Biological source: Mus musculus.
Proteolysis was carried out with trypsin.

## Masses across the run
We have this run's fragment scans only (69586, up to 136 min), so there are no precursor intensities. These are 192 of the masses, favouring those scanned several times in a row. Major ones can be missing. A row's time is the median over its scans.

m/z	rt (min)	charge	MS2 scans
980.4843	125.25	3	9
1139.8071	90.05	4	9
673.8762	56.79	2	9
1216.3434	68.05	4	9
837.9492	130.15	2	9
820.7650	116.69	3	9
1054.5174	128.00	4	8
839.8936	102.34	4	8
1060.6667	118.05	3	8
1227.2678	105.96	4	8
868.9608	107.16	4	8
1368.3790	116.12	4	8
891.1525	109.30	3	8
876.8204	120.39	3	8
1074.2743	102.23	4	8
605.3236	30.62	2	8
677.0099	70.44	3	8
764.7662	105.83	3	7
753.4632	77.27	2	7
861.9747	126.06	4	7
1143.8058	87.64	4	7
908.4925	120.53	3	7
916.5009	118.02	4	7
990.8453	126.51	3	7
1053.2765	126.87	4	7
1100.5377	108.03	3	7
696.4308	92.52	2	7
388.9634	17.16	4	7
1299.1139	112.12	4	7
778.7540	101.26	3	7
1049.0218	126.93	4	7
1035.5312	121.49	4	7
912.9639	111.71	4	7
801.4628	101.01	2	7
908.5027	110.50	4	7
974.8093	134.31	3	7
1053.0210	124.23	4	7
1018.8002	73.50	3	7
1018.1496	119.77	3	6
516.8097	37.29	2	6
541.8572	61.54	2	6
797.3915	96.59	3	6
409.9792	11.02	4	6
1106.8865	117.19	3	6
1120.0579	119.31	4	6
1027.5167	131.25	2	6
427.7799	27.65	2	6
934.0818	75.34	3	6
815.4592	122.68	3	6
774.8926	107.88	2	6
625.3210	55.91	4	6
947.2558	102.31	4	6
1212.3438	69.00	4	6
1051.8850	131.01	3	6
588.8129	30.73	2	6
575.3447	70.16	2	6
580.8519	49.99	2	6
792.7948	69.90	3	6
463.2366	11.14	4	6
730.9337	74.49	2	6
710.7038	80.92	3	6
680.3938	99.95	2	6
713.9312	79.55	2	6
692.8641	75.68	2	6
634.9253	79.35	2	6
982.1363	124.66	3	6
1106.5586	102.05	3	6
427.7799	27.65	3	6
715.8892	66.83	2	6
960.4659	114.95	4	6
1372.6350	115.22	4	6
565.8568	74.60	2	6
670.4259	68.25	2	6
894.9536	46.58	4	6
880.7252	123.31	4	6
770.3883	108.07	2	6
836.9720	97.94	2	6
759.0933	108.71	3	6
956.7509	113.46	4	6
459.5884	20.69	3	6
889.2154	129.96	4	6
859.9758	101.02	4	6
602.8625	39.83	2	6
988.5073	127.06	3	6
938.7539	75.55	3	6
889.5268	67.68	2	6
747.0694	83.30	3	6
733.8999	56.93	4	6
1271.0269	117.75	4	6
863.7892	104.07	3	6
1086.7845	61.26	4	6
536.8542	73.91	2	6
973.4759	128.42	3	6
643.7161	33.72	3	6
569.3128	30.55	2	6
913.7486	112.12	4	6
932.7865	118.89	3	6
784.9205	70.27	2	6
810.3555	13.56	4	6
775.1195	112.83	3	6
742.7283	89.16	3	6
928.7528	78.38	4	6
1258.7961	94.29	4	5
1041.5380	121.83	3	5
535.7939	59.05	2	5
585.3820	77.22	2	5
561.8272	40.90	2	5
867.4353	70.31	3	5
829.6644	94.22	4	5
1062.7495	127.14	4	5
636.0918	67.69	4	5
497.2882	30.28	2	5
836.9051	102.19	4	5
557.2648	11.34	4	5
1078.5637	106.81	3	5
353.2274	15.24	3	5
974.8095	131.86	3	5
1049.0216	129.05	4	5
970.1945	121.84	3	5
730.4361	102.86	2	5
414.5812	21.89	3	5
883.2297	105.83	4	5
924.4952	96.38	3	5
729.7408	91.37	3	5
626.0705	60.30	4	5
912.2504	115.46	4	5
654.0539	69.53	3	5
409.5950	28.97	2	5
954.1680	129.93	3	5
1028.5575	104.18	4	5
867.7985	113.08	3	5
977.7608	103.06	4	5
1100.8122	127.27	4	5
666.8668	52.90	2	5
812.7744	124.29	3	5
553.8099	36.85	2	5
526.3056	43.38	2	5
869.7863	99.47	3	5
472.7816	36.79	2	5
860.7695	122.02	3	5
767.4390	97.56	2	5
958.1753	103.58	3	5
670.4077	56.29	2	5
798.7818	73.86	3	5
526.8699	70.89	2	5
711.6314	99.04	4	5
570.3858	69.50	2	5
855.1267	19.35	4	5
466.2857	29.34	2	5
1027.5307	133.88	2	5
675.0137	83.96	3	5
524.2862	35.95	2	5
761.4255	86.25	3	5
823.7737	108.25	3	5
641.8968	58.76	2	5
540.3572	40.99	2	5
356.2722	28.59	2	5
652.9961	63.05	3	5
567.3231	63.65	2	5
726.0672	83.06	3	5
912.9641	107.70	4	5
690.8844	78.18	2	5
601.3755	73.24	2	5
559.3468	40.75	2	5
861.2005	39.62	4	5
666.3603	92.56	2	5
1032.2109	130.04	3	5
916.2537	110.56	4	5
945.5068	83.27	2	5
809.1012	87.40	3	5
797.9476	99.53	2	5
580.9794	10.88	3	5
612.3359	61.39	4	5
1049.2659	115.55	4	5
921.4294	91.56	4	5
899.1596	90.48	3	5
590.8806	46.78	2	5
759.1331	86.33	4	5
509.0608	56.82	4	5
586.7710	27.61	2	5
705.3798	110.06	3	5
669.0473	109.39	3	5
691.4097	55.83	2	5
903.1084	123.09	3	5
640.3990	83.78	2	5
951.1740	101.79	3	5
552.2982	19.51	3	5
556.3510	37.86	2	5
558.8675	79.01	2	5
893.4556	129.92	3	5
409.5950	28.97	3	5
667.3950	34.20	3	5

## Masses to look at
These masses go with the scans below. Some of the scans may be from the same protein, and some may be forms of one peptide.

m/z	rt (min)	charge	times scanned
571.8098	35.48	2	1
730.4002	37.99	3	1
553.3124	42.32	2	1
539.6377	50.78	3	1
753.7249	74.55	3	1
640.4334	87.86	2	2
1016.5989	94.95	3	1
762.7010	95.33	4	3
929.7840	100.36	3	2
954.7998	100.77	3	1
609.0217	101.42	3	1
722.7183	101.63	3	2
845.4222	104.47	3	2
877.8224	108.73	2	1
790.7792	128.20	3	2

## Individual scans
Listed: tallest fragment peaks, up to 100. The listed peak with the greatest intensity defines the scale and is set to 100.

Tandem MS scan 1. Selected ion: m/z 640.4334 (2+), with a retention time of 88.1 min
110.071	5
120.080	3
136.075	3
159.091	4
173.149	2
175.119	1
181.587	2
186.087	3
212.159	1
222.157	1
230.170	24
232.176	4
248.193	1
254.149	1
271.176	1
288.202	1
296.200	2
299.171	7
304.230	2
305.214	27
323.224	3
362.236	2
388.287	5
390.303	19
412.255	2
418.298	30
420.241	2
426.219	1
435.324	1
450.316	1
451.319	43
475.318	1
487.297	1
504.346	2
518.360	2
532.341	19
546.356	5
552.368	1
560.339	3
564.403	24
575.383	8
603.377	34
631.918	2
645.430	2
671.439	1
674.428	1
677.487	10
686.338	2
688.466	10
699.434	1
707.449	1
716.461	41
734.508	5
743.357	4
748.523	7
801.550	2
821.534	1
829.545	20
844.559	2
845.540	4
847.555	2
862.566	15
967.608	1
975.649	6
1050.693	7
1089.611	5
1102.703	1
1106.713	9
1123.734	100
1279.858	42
Putative IDs:
  [TMTpro]-LGAGLIK[TMTpro] (0.99)
Protein: Lipase maturation factor 1 (Lmf1, Q3U3R4)
Annotated peaks: 451.319 y1+, 564.403 y2+, 677.487 y3+, 734.508 y4+, 862.566 y6+, 418.298 b1+, 475.318 b2+, 546.356 b3+, 603.377 b4+, 716.461 b5+, 829.545 b6+, 845.540 y6-NH3+, 390.303 a1+, 518.360 a3+, 575.383 a4+, 688.466 a5+, 801.550 a6+, 631.918 precursor-NH3++, 1279.858 precursor+, 186.087 internal-GAG, 299.171 internal-GAGL, 305.214 intact tag

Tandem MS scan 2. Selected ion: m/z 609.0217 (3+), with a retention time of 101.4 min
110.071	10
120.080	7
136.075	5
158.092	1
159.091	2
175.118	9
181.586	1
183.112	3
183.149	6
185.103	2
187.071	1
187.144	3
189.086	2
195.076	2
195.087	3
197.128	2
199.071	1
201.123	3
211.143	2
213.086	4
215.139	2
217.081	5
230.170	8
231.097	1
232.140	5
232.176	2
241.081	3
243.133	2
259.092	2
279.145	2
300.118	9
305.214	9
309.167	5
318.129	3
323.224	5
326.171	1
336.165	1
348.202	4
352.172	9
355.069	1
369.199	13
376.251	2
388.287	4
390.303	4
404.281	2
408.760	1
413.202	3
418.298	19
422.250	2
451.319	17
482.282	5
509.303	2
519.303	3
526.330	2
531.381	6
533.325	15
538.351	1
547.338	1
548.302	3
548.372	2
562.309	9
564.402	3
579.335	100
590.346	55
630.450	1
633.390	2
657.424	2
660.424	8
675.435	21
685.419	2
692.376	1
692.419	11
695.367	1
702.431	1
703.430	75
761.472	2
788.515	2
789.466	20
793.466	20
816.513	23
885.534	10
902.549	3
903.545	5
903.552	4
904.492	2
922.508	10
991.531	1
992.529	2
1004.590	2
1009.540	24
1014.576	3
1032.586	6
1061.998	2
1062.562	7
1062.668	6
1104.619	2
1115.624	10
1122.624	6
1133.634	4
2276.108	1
Putative IDs:
  [TMTpro]-LDGILSETIPIHGR (0.99)
Protein: Terminal nucleotidyltransferase 5A (Tent5a, D3Z5S8)
Annotated peaks: 175.118 y1+, 232.140 y2+, 369.199 y3+, 185.103 y3++, 482.282 y4+, 579.335 y5+, 692.419 y6+, 793.466 y7+, 922.508 y8+, 1009.540 y9+, 1122.624 y10+, 418.298 b1+, 533.325 b2+, 590.346 b3+, 703.430 b4+, 816.513 b5+, 903.545 b6+, 1032.586 b7+, 1133.634 b8+, 158.092 y1-NH3+, 352.172 y3-NH3+, 562.309 y5-NH3+, 904.492 y8-H2O+, 991.531 y9-H2O+, 1104.619 y10-H2O+, 685.419 b4-H2O+, 885.534 b6-H2O+, 1014.576 b7-H2O+, 1115.624 b8-H2O+, 390.303 a1+, 675.435 a4+, 788.515 a5+, 1004.590 a7+, 183.112 internal-LS-H2O, 183.149 internal-IP-CO, 187.144 internal-TI-CO, 189.086 internal-SE-CO, 195.087 internal-HG, 197.128 internal-TI-H2O, 199.071 internal-SE-H2O, 201.123 internal-LS, 211.143 internal-IP, 213.086 internal-ET-H2O, 215.139 internal-TI, 217.081 internal-SE, 231.097 internal-ET, 300.118 internal-SET-H2O, 318.129 internal-SET, 348.202 internal-PIH, 110.071 immonium H, 305.214 intact tag

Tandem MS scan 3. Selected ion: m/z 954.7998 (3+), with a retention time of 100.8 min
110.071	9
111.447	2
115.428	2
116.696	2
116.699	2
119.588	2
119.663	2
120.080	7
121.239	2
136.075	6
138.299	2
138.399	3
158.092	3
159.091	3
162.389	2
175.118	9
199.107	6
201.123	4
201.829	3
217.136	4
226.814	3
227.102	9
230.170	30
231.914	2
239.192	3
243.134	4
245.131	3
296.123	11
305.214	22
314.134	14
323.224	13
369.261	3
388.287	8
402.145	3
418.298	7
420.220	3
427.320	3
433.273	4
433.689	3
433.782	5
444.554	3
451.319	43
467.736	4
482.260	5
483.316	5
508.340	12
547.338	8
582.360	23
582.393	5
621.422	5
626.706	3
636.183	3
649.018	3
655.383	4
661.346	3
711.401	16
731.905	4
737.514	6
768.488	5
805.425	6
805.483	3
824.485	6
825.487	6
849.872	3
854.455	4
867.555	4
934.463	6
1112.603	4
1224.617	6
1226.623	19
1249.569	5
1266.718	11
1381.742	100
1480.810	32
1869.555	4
Putative IDs:
  [TMTpro]-LEEEEEEGVGNDEEMAFLGK[TMTpro] (0.90)
Protein: AT-rich interactive domain-containing protein 1A (Arid1a, A2BH40)
Annotated peaks: 451.319 y1+, 508.340 y2+, 621.422 y3+, 768.488 y4+, 418.298 b1+, 547.338 b2+, 805.425 b4+, 934.463 b5+, 1249.569 b8+, 120.080 immonium F, 305.214 intact tag

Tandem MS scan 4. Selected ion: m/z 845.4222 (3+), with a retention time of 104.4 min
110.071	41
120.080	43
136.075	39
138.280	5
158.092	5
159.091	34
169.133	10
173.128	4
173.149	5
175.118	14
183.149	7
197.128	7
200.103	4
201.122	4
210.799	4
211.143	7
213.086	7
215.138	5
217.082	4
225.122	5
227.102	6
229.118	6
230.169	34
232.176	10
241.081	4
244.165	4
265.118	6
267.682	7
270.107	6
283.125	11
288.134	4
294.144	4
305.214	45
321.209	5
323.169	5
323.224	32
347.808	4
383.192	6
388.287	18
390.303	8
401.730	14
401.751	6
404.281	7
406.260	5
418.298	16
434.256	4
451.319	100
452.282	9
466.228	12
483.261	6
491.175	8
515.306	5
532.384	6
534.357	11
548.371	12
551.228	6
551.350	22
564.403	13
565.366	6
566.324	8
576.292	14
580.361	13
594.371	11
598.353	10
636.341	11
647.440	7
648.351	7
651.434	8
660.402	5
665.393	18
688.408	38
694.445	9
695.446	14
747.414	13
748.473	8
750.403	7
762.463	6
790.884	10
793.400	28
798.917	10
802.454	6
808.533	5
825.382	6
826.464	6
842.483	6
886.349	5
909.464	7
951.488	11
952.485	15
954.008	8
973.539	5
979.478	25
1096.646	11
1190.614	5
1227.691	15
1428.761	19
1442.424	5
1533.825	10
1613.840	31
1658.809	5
Putative IDs:
  [TMTpro]-TK[TMTpro]EEMSNANFGFTWYT (0.99)
Protein: NADH dehydrogenase [ubiquinone] 1 alpha subcomplex subunit 13 (Ndufa13, Q9ERS2)
Annotated peaks: 283.125 y2+, 406.260 b1+, 1096.646 b4+, 1227.691 b5+, 1428.761 b7+, 750.403 b8++, 1613.840 b9+, 909.464 b11++, 265.118 y2-H2O+, 798.917 b9-NH3++, 120.080 immonium F, 136.075 immonium Y, 159.091 immonium W, 305.214 intact tag

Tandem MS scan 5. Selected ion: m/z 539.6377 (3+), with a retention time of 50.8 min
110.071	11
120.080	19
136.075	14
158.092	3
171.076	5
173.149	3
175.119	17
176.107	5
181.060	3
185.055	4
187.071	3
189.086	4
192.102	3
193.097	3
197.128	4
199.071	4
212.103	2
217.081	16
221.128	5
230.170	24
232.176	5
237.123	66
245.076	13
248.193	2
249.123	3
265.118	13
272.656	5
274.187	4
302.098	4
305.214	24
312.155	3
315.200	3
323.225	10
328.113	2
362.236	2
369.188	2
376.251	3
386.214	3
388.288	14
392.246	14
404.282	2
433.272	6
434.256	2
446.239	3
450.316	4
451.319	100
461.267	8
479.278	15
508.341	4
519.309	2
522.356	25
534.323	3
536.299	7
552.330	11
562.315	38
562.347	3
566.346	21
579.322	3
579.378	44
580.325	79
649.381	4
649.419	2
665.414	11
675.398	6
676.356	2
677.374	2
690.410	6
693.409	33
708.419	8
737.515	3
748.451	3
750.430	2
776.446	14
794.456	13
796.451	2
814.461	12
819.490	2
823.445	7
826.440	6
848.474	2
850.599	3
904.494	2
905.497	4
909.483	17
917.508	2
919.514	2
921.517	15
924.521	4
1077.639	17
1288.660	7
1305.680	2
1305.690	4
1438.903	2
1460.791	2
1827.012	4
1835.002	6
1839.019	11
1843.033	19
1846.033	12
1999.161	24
Putative IDs:
  [TMTpro]-SSTLTDEGAK[TMTpro] (0.99)
Protein: AT-rich interactive domain-containing protein 1A (Arid1a, A2BH40)
Annotated peaks: 451.319 y1+, 522.356 y2+, 579.378 y3+, 708.419 y4+, 823.445 y5+, 392.246 b1+, 479.278 b2+, 580.325 b3+, 693.409 b4+, 794.456 b5+, 909.483 b6+, 562.347 y3-NH3+, 690.410 y4-H2O+, 461.267 b2-H2O+, 562.315 b3-H2O+, 675.398 b4-H2O+, 776.446 b5-H2O+, 552.330 a3+, 665.414 a4+, 171.076 internal-ST-H2O, 187.071 internal-EG, 189.086 internal-ST, 199.071 internal-TD-H2O, 217.081 internal-TD, 245.076 internal-DE, 302.098 internal-DEG, 305.214 intact tag

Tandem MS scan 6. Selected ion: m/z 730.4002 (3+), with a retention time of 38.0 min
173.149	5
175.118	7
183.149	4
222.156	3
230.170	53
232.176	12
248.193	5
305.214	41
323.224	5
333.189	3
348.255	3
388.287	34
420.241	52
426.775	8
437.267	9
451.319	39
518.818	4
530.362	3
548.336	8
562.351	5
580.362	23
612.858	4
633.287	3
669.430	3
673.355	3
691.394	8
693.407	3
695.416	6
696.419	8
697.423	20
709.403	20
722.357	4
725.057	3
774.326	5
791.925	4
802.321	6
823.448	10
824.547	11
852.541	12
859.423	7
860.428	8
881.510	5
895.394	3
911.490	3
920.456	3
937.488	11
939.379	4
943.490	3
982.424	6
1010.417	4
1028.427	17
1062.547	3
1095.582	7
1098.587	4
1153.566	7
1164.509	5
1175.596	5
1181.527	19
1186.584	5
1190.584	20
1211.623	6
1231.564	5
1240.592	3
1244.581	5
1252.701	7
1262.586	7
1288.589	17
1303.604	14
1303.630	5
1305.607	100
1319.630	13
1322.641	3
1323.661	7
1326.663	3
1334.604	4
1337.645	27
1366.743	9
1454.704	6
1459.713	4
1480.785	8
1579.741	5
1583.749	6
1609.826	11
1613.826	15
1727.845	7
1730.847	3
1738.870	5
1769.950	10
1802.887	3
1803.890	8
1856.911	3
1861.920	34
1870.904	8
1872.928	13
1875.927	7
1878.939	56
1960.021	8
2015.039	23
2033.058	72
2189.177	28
Putative IDs:
  [TMTpro]-DK[TMTpro]PSSENNEEK[TMTpro] (0.99)
Protein: AT-rich interactive domain-containing protein 1A (Arid1a, A2BH40)
Annotated peaks: 451.319 y1+, 580.362 y2+, 709.403 y3+, 823.448 y4+, 937.488 y5+, 1153.566 y7+, 1240.592 y8+, 1337.645 y9+, 1769.950 y10+, 420.241 b1+, 852.541 b2+, 426.775 b2++, 518.818 b4++, 1252.701 b6+, 1366.743 b7+, 1480.785 b8+, 1609.826 b9+, 1738.870 b10+, 562.351 y2-H2O+, 691.394 y3-H2O+, 920.456 y5-NH3+, 1319.630 y9-H2O+, 824.547 a2+, 2189.177 precursor+, 305.214 intact tag

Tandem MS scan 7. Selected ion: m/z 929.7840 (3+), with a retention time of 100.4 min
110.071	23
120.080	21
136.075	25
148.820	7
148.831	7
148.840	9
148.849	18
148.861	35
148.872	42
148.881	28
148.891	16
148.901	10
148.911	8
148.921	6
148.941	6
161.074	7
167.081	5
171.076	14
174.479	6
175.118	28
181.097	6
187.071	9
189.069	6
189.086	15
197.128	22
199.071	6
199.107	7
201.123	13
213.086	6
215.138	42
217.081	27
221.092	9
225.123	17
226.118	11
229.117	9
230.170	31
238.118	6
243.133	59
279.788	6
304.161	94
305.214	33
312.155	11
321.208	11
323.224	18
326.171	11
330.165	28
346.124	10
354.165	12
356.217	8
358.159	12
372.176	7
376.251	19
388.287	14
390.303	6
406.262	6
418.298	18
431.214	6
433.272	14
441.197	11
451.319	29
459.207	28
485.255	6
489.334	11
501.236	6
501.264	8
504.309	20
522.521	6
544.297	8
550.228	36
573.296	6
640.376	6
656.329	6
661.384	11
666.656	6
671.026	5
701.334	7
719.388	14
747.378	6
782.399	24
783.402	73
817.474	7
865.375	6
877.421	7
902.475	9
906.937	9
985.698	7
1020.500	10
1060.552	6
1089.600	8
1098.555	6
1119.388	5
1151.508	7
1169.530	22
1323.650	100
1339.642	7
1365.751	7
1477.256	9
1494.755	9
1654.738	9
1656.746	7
Putative IDs:
  TDIELEIYGMEGIPEK[TMTpro]DMDER (0.99)
Protein: BUB3-interacting and GLEBS motif-containing protein ZNF207 (Znf207, Q9JMD0)
Annotated peaks: 175.118 y1+, 304.161 y2+, 550.228 y4+, 1323.650 y8+, 747.378 y10++, 877.421 y12++, 217.081 b2+, 330.165 b3+, 459.207 b4+, 701.334 b6+, 199.071 b2-H2O+, 312.155 b3-H2O+, 441.197 b4-H2O+, 189.086 a2+, 431.214 a4+, 354.165 internal-ELE-H2O, 356.217 internal-IEL, 358.159 internal-DIE, 372.176 internal-ELE, 485.255 internal-IELE, 1020.500 internal-PEK[TMTpro]DMD, 136.075 immonium Y, 305.214 intact tag

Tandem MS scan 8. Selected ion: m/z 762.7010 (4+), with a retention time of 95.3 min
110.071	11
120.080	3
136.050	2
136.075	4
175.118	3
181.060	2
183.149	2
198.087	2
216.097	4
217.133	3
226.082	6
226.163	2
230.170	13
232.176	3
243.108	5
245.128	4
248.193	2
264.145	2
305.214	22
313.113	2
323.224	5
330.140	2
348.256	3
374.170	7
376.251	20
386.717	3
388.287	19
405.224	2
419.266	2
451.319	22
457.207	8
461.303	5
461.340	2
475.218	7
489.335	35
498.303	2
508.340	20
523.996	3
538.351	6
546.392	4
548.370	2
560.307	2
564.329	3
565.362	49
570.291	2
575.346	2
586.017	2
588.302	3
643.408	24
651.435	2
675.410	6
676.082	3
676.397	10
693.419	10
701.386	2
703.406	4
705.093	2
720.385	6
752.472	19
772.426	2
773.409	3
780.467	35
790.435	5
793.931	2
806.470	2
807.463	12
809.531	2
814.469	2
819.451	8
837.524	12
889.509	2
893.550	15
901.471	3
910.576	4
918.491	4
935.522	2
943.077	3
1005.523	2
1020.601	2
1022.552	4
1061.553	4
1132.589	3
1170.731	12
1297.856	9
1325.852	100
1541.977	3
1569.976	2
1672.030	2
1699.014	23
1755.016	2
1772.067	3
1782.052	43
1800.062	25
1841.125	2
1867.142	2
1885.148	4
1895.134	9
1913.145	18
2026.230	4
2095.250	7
Putative IDs:
  [TMTpro]-ALPGHLK[TMTpro]PFETLLSQNQGGK[TMTpro] (0.99)
Protein: Glutathione S-transferase P 2 (Gstp2, P46425) (or a close relative)
Annotated peaks: 451.319 y1+, 226.163 y1++, 508.340 y2+, 565.362 y3+, 693.419 y4+, 807.463 y5+, 935.522 y6+, 1022.552 y7+, 376.251 b1+, 489.335 b2+, 643.408 b4+, 780.467 b5+, 893.550 b6+, 1325.852 b7+, 1569.976 b9+, 523.996 b9+++, 1699.014 b10+, 1800.062 b11+, 1913.145 b12+, 2026.230 b13+, 676.082 b13+++, 705.093 b14+++, 675.410 y4-H2O+, 676.397 y4-NH3+, 790.435 y5-NH3+, 918.491 y6-NH3+, 1005.523 y7-NH3+, 1782.052 b11-H2O+, 1895.134 b12-H2O+, 2095.250 b14-H2O+, 348.256 a1+, 461.340 a2+, 752.472 a5+, 1297.856 a7+, 1541.977 a9+, 1772.067 a11+, 1885.148 a12+, 198.087 internal-SQ-H2O, 216.097 internal-SQ, 217.133 internal-PF-CO, 243.108 internal-QN, 245.128 internal-PF, 330.140 internal-SQN, 374.170 internal-PFE, 405.224 internal-LPGH, 475.218 internal-PFET, 546.392 internal-LK[TMTpro], 588.302 internal-PFETL, 701.386 internal-PFETLL, 806.470 internal-K[TMTpro]PFE, 837.524 internal-PGHLK[TMTpro], 110.071 immonium H, 120.080 immonium F, 305.214 intact tag

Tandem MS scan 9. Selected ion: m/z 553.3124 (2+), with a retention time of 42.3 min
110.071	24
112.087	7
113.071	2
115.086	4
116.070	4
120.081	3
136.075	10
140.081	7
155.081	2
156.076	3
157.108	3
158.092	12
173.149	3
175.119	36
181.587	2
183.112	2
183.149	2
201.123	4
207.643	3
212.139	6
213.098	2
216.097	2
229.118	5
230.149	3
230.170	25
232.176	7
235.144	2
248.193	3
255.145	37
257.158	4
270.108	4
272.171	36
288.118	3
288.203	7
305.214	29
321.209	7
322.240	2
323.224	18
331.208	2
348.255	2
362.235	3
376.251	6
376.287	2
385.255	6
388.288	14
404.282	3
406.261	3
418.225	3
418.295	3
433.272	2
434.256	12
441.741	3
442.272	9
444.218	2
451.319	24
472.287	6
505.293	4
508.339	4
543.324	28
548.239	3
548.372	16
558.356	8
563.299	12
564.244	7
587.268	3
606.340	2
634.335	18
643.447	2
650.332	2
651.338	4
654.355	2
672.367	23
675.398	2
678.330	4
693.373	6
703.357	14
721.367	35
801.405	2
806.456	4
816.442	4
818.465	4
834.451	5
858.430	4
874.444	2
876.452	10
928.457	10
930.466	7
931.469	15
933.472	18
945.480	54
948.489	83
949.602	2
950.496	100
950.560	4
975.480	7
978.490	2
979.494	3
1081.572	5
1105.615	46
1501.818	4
Putative IDs:
  [TMTpro]-EEASIPR (0.99)
Protein: Myomegalin (Pde4dip, Q80YT7)
Annotated peaks: 175.119 y1+, 272.171 y2+, 385.255 y3+, 472.287 y4+, 543.324 y5+, 672.367 y6+, 434.256 b1+, 563.299 b2+, 634.335 b3+, 721.367 b4+, 834.451 b5+, 157.108 y1-H2O+, 158.092 y1-NH3+, 255.145 y2-NH3+, 654.355 y6-H2O+, 703.357 b4-H2O+, 816.442 b5-H2O+, 406.261 a1+, 606.340 a3+, 693.373 a4+, 806.456 a5+, 1105.615 precursor+, 270.108 internal-EAS-H2O, 288.118 internal-EAS, 112.087 immonium R-NH3, 305.214 intact tag

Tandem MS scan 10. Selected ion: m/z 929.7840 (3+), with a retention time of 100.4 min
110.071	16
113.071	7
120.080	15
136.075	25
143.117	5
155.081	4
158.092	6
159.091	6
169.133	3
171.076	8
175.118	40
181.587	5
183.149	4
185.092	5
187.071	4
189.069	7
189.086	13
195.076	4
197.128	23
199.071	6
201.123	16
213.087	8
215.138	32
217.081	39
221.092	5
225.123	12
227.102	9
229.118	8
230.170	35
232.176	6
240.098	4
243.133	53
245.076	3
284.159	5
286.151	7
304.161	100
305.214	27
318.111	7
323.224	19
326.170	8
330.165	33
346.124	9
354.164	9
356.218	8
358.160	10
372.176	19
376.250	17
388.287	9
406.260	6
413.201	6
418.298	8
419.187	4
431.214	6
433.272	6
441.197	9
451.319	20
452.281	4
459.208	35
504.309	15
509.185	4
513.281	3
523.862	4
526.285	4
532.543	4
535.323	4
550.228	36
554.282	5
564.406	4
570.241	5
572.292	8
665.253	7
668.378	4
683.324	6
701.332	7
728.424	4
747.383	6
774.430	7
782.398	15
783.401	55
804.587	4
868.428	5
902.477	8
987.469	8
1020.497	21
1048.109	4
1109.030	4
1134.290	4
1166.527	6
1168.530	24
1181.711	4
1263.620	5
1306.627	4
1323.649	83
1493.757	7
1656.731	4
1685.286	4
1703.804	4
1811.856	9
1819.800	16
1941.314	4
Same precursor as scan 7 and at about the same time. Recurring here: scan 7's b3+, b4+, b6+, y1+, y2+, y4+, y8+ and y10++.
Putative IDs:
  TDIELEIYGMEGIPEK[TMTpro]DMDER (0.99)
Protein: BUB3-interacting and GLEBS motif-containing protein ZNF207 (Znf207, Q9JMD0)
Annotated peaks: 175.118 y1+, 304.161 y2+, 419.187 y3+, 550.228 y4+, 665.253 y5+, 1323.649 y8+, 1493.757 y10+, 747.383 y10++, 987.469 y14++, 217.081 b2+, 330.165 b3+, 459.208 b4+, 572.292 b5+, 701.332 b6+, 158.092 y1-NH3+, 286.151 y2-H2O+, 1306.627 y8-NH3+, 199.071 b2-H2O+, 441.197 b4-H2O+, 554.282 b5-H2O+, 683.324 b6-H2O+, 189.086 a2+, 431.214 a4+, 318.111 internal-GME, 354.164 internal-ELE-H2O, 356.218 internal-IEL, 358.160 internal-DIE, 372.176 internal-ELE, 774.430 internal-PEK[TMTpro]D, 1020.497 internal-PEK[TMTpro]DMD, 136.075 immonium Y, 305.214 intact tag

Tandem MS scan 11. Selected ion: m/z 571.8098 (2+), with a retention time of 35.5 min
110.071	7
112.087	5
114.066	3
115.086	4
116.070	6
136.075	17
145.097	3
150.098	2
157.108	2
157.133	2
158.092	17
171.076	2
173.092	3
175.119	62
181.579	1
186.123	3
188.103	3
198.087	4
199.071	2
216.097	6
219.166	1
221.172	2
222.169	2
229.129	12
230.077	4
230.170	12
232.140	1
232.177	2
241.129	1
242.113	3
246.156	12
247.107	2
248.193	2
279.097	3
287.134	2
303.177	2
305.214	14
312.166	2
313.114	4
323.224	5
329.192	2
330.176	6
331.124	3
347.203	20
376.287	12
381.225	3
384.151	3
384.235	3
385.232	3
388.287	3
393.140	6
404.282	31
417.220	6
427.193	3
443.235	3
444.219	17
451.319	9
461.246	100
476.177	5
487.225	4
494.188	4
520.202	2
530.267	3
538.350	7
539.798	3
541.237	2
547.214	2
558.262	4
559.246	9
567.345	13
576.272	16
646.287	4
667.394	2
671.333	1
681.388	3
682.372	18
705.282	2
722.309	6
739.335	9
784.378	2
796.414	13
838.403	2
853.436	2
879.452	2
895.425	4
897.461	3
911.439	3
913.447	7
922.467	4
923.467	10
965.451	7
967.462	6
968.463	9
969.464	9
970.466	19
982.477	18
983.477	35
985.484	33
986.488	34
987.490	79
Putative IDs:
  [TMTpro]-VYN[Deamidated]NTAR (0.98)
Protein: Ribonucleoside-diphosphate reductase large subunit (Rrm1, P07742)
Annotated peaks: 175.119 y1+, 246.156 y2+, 347.203 y3+, 461.246 y4+, 576.272 y5+, 739.335 y6+, 404.282 b1+, 567.345 b2+, 682.372 b3+, 796.414 b4+, 897.461 b5+, 157.108 y1-H2O+, 158.092 y1-NH3+, 229.129 y2-NH3+, 329.192 y3-H2O+, 330.176 y3-NH3+, 443.235 y4-H2O+, 444.219 y4-NH3+, 558.262 y5-H2O+, 559.246 y5-NH3+, 722.309 y6-NH3+, 879.452 b5-H2O+, 376.287 a1+, 145.097 internal-TA-CO, 173.092 internal-TA, 188.103 internal-NT-CO, 198.087 internal-NT-H2O, 216.097 internal-NT, 230.077 internal-N[Deamidated]N, 279.097 internal-YN[Deamidated], 287.134 internal-NTA, 313.114 internal-N[Deamidated]NT-H2O, 331.124 internal-N[Deamidated]NT, 393.140 internal-YN[Deamidated]N, 494.188 internal-YN[Deamidated]NT, 112.087 immonium R-NH3, 136.075 immonium Y, 305.214 intact tag

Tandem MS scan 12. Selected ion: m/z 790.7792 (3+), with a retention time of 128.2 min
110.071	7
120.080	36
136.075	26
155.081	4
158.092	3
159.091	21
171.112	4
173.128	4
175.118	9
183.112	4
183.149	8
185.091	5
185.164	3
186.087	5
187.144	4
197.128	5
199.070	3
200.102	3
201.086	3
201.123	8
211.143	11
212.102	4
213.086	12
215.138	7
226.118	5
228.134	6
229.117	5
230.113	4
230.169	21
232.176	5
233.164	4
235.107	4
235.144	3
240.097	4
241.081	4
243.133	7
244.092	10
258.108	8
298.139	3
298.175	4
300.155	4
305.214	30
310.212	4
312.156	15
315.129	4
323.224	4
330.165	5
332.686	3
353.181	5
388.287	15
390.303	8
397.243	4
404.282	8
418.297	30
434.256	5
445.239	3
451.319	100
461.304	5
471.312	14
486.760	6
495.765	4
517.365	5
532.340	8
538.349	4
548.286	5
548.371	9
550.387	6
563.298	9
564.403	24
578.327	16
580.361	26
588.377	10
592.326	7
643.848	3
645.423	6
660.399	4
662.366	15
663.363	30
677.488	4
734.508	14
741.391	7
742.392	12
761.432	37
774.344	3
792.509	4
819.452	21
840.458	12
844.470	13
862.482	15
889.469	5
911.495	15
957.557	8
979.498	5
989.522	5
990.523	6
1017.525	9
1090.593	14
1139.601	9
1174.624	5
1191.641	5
Putative IDs:
  [TMTpro]-EEVVTIDTWMQGLLK[TMTpro] (0.99)
Protein: Glutathione S-transferase P 2 (Gstp2, P46425) (or a close relative)
Annotated peaks: 451.319 y1+, 564.403 y2+, 677.488 y3+, 734.508 y4+, 434.256 b1+, 563.298 b2+, 662.366 b3+, 761.432 b4+, 862.482 b5+, 1090.593 b7+, 1191.641 b8+, 844.470 b5-H2O+, 957.557 b6-H2O+, 312.156 internal-TID-H2O, 330.165 internal-TID, 159.091 immonium W, 305.214 intact tag

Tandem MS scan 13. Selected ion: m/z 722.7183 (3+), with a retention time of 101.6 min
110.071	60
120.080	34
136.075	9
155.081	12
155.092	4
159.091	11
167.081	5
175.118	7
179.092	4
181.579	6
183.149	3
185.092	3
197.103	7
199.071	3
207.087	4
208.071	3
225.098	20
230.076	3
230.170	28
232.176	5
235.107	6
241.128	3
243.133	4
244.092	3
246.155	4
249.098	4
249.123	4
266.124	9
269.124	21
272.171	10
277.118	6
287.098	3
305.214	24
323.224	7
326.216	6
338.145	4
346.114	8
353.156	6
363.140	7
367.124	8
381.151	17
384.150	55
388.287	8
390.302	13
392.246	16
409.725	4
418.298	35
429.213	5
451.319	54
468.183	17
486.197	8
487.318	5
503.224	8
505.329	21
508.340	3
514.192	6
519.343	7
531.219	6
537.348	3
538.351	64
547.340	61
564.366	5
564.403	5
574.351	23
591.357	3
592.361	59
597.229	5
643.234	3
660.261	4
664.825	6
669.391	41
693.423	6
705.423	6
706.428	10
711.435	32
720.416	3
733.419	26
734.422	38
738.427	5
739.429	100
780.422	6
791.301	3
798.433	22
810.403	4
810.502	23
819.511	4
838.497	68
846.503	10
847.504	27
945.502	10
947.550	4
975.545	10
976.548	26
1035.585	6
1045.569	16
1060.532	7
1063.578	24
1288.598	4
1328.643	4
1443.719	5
Putative IDs:
  [TMTpro]-SLSFVPGNDFEMSK[TMTpro] (0.99)
Protein: AT-rich interactive domain-containing protein 1A (Arid1a, A2BH40)
Annotated peaks: 451.319 y1+, 538.351 y2+, 669.391 y3+, 798.433 y4+, 945.502 y5+, 1060.532 y6+, 1328.643 y9+, 664.825 y9++, 392.246 b1+, 505.329 b2+, 592.361 b3+, 739.429 b4+, 838.497 b5+, 780.422 y4-H2O+, 487.318 b2-H2O+, 574.351 b3-H2O+, 564.366 a3+, 711.435 a4+, 810.502 a5+, 269.124 internal-PGN, 287.098 internal-GND, 384.150 internal-PGND, 531.219 internal-PGNDF, 660.261 internal-PGNDFE, 120.080 immonium F, 305.214 intact tag

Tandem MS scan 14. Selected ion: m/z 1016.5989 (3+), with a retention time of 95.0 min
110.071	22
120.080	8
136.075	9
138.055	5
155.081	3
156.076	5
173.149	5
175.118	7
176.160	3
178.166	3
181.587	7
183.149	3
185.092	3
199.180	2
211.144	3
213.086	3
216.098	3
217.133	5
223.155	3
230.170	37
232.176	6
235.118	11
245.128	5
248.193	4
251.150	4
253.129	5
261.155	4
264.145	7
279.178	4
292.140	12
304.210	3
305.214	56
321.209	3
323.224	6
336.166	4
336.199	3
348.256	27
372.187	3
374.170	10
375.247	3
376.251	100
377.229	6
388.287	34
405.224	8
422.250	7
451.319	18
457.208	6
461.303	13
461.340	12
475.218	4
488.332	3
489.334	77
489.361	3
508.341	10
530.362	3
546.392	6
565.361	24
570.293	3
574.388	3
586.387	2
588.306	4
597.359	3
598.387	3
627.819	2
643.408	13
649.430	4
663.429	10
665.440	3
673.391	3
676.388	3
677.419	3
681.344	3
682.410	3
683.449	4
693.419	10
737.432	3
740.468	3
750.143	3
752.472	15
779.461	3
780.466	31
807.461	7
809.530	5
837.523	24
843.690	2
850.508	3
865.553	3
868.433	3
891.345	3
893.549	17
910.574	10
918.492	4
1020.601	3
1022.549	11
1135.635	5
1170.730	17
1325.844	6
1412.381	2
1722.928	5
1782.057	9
The same neutral mass as scan 8, at another charge and at about the same time. The peaks in common include that scan's b6+, b7+, y1+, y2+, y3+, y4+, y5+ and y7+.
Putative IDs:
  [TMTpro]-ALPGHLK[TMTpro]PFETLLSQNQGGK[TMTpro] (0.99)
Protein: Glutathione S-transferase P 2 (Gstp2, P46425) (or a close relative)
Annotated peaks: 451.319 y1+, 508.341 y2+, 565.361 y3+, 693.419 y4+, 807.461 y5+, 1022.549 y7+, 1135.635 y8+, 1722.928 y13+, 376.251 b1+, 489.334 b2+, 586.387 b3+, 643.408 b4+, 780.466 b5+, 893.549 b6+, 1325.844 b7+, 663.429 b7++, 676.388 y4-NH3+, 918.492 y6-NH3+, 1782.057 b11-H2O+, 348.256 a1+, 461.340 a2+, 752.472 a5+, 865.553 a6+, 155.081 internal-PG, 183.149 internal-LP-CO, 211.144 internal-LP, 216.098 internal-SQ, 217.133 internal-PF-CO, 223.155 internal-HL-CO, 245.128 internal-PF, 251.150 internal-HL, 292.140 internal-PGH, 374.170 internal-PFE, 405.224 internal-LPGH, 475.218 internal-PFET, 530.362 internal-K[TMTpro]P, 546.392 internal-LK[TMTpro], 683.449 internal-HLK[TMTpro], 740.468 internal-GHLK[TMTpro], 837.523 internal-PGHLK[TMTpro], 110.071 immonium H, 120.080 immonium F, 305.214 intact tag

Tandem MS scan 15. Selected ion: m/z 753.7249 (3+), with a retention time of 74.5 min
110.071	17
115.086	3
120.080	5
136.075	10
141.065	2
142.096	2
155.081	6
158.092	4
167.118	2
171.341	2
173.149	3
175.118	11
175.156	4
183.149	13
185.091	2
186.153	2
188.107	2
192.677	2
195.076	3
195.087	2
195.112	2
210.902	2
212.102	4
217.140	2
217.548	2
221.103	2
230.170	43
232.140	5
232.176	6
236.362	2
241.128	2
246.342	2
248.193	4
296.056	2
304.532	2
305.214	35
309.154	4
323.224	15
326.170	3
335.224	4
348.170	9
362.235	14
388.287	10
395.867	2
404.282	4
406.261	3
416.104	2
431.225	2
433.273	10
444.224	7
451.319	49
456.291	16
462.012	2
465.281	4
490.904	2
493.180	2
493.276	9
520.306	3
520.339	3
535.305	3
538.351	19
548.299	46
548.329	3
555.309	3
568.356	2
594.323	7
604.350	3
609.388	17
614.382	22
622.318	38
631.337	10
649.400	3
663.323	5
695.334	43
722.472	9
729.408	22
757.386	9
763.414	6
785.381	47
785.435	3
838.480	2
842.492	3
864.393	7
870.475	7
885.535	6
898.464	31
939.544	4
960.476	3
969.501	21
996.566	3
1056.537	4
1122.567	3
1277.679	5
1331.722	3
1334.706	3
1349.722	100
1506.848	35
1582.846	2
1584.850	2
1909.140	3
Putative IDs:
  [TMTpro]-QDM[Oxidation]PPPGGYGPIDYK[TMTpro] (0.99)
Protein: NADH dehydrogenase [ubiquinone] 1 alpha subcomplex subunit 13 (Ndufa13, Q9ERS2)
Annotated peaks: 451.319 y1+, 614.382 y2+, 729.408 y3+, 842.492 y4+, 939.544 y5+, 996.566 y6+, 433.273 b1+, 548.299 b2+, 695.334 b3+, 631.337 b3-CH4SO+, 520.306 a2+, 212.102 internal-PGG, 309.154 internal-PPGG, 326.170 internal-PID, 431.225 internal-YGPI, 136.075 immonium Y, 305.214 intact tag
Likely also present: [TMTpro]-GMEYLASK[TMTpro] [z=2] - 493.276 b2+, 538.351 y2+, 609.388 y3+, 622.318 b3+, 722.472 y4+, 785.381 b4+, 885.535 y5+, 898.464 b5+, 969.501 b6+, 1056.537 b7+

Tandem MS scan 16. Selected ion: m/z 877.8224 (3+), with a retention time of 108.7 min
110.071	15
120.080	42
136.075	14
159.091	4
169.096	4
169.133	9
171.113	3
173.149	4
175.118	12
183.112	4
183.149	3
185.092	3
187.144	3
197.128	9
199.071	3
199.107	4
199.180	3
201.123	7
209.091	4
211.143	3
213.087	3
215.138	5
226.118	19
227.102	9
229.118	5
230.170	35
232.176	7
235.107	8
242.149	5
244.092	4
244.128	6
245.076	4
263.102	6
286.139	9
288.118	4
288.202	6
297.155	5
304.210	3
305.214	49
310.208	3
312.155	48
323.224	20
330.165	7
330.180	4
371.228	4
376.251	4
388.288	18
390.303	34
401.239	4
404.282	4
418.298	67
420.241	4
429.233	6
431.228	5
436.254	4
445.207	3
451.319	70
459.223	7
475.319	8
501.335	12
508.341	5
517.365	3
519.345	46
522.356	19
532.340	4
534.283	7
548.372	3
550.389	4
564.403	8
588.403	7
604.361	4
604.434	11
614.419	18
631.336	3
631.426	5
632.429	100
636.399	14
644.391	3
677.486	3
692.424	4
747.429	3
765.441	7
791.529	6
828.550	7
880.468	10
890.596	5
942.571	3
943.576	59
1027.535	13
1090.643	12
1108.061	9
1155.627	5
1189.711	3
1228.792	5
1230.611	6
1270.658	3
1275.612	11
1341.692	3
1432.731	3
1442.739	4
Putative IDs: no peptide assigned

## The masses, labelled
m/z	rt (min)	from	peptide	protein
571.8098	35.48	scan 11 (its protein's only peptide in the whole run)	[TMTpro]-VYN[Deamidated]NTAR	Rrm1 (rests on one peptide)
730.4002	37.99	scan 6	[TMTpro]-DK[TMTpro]PSSENNEEK[TMTpro]	Arid1a
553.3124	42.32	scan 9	[TMTpro]-EEASIPR	Pde4dip
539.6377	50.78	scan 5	[TMTpro]-SSTLTDEGAK[TMTpro]	Arid1a
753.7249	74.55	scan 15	[TMTpro]-QDM[Oxidation]PPPGGYGPIDYK[TMTpro]	Ndufa13
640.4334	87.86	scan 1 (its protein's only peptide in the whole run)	[TMTpro]-LGAGLIK[TMTpro]	Lmf1 (rests on one peptide)
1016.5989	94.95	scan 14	[TMTpro]-ALPGHLK[TMTpro]PFETLLSQNQGGK[TMTpro]	Gstp2 (or a close relative)
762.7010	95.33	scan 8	[TMTpro]-ALPGHLK[TMTpro]PFETLLSQNQGGK[TMTpro]	Gstp2 (or a close relative)
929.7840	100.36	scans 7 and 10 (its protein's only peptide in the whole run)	TDIELEIYGMEGIPEK[TMTpro]DMDER	Znf207 (rests on one peptide)
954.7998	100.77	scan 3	[TMTpro]-LEEEEEEGVGNDEEMAFLGK[TMTpro]	Arid1a
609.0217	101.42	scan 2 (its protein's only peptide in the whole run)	[TMTpro]-LDGILSETIPIHGR	Tent5a (rests on one peptide)
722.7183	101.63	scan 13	[TMTpro]-SLSFVPGNDFEMSK[TMTpro]	Arid1a
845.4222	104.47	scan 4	[TMTpro]-TK[TMTpro]EEMSNANFGFTWYT	Ndufa13
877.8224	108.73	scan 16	unlabelled	-
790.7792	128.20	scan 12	[TMTpro]-EEVVTIDTWMQGLLK[TMTpro]	Gstp2 (or a close relative)

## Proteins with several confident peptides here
- Scans 3, 5, 6 and 13: 4 peptides of AT-rich interactive domain-containing protein 1A (Arid1a, A2BH40). These scans cover residues 1772-1802, 1917-1926 and 1988-2001 of its 2283 residues.
- Scans 4 and 15: 2 peptides of NADH dehydrogenase [ubiquinone] 1 alpha subcomplex subunit 13 (Ndufa13, Q9ERS2). These scans cover residues 8-22 and 129-144 of its 144 residues.
- Scans 8, 12 and 14: 2 peptides of Glutathione S-transferase P 2 (Gstp2, P46425). These scans cover residues 31-45 and 122-141 of its 210 residues. Each could also come from a close relative.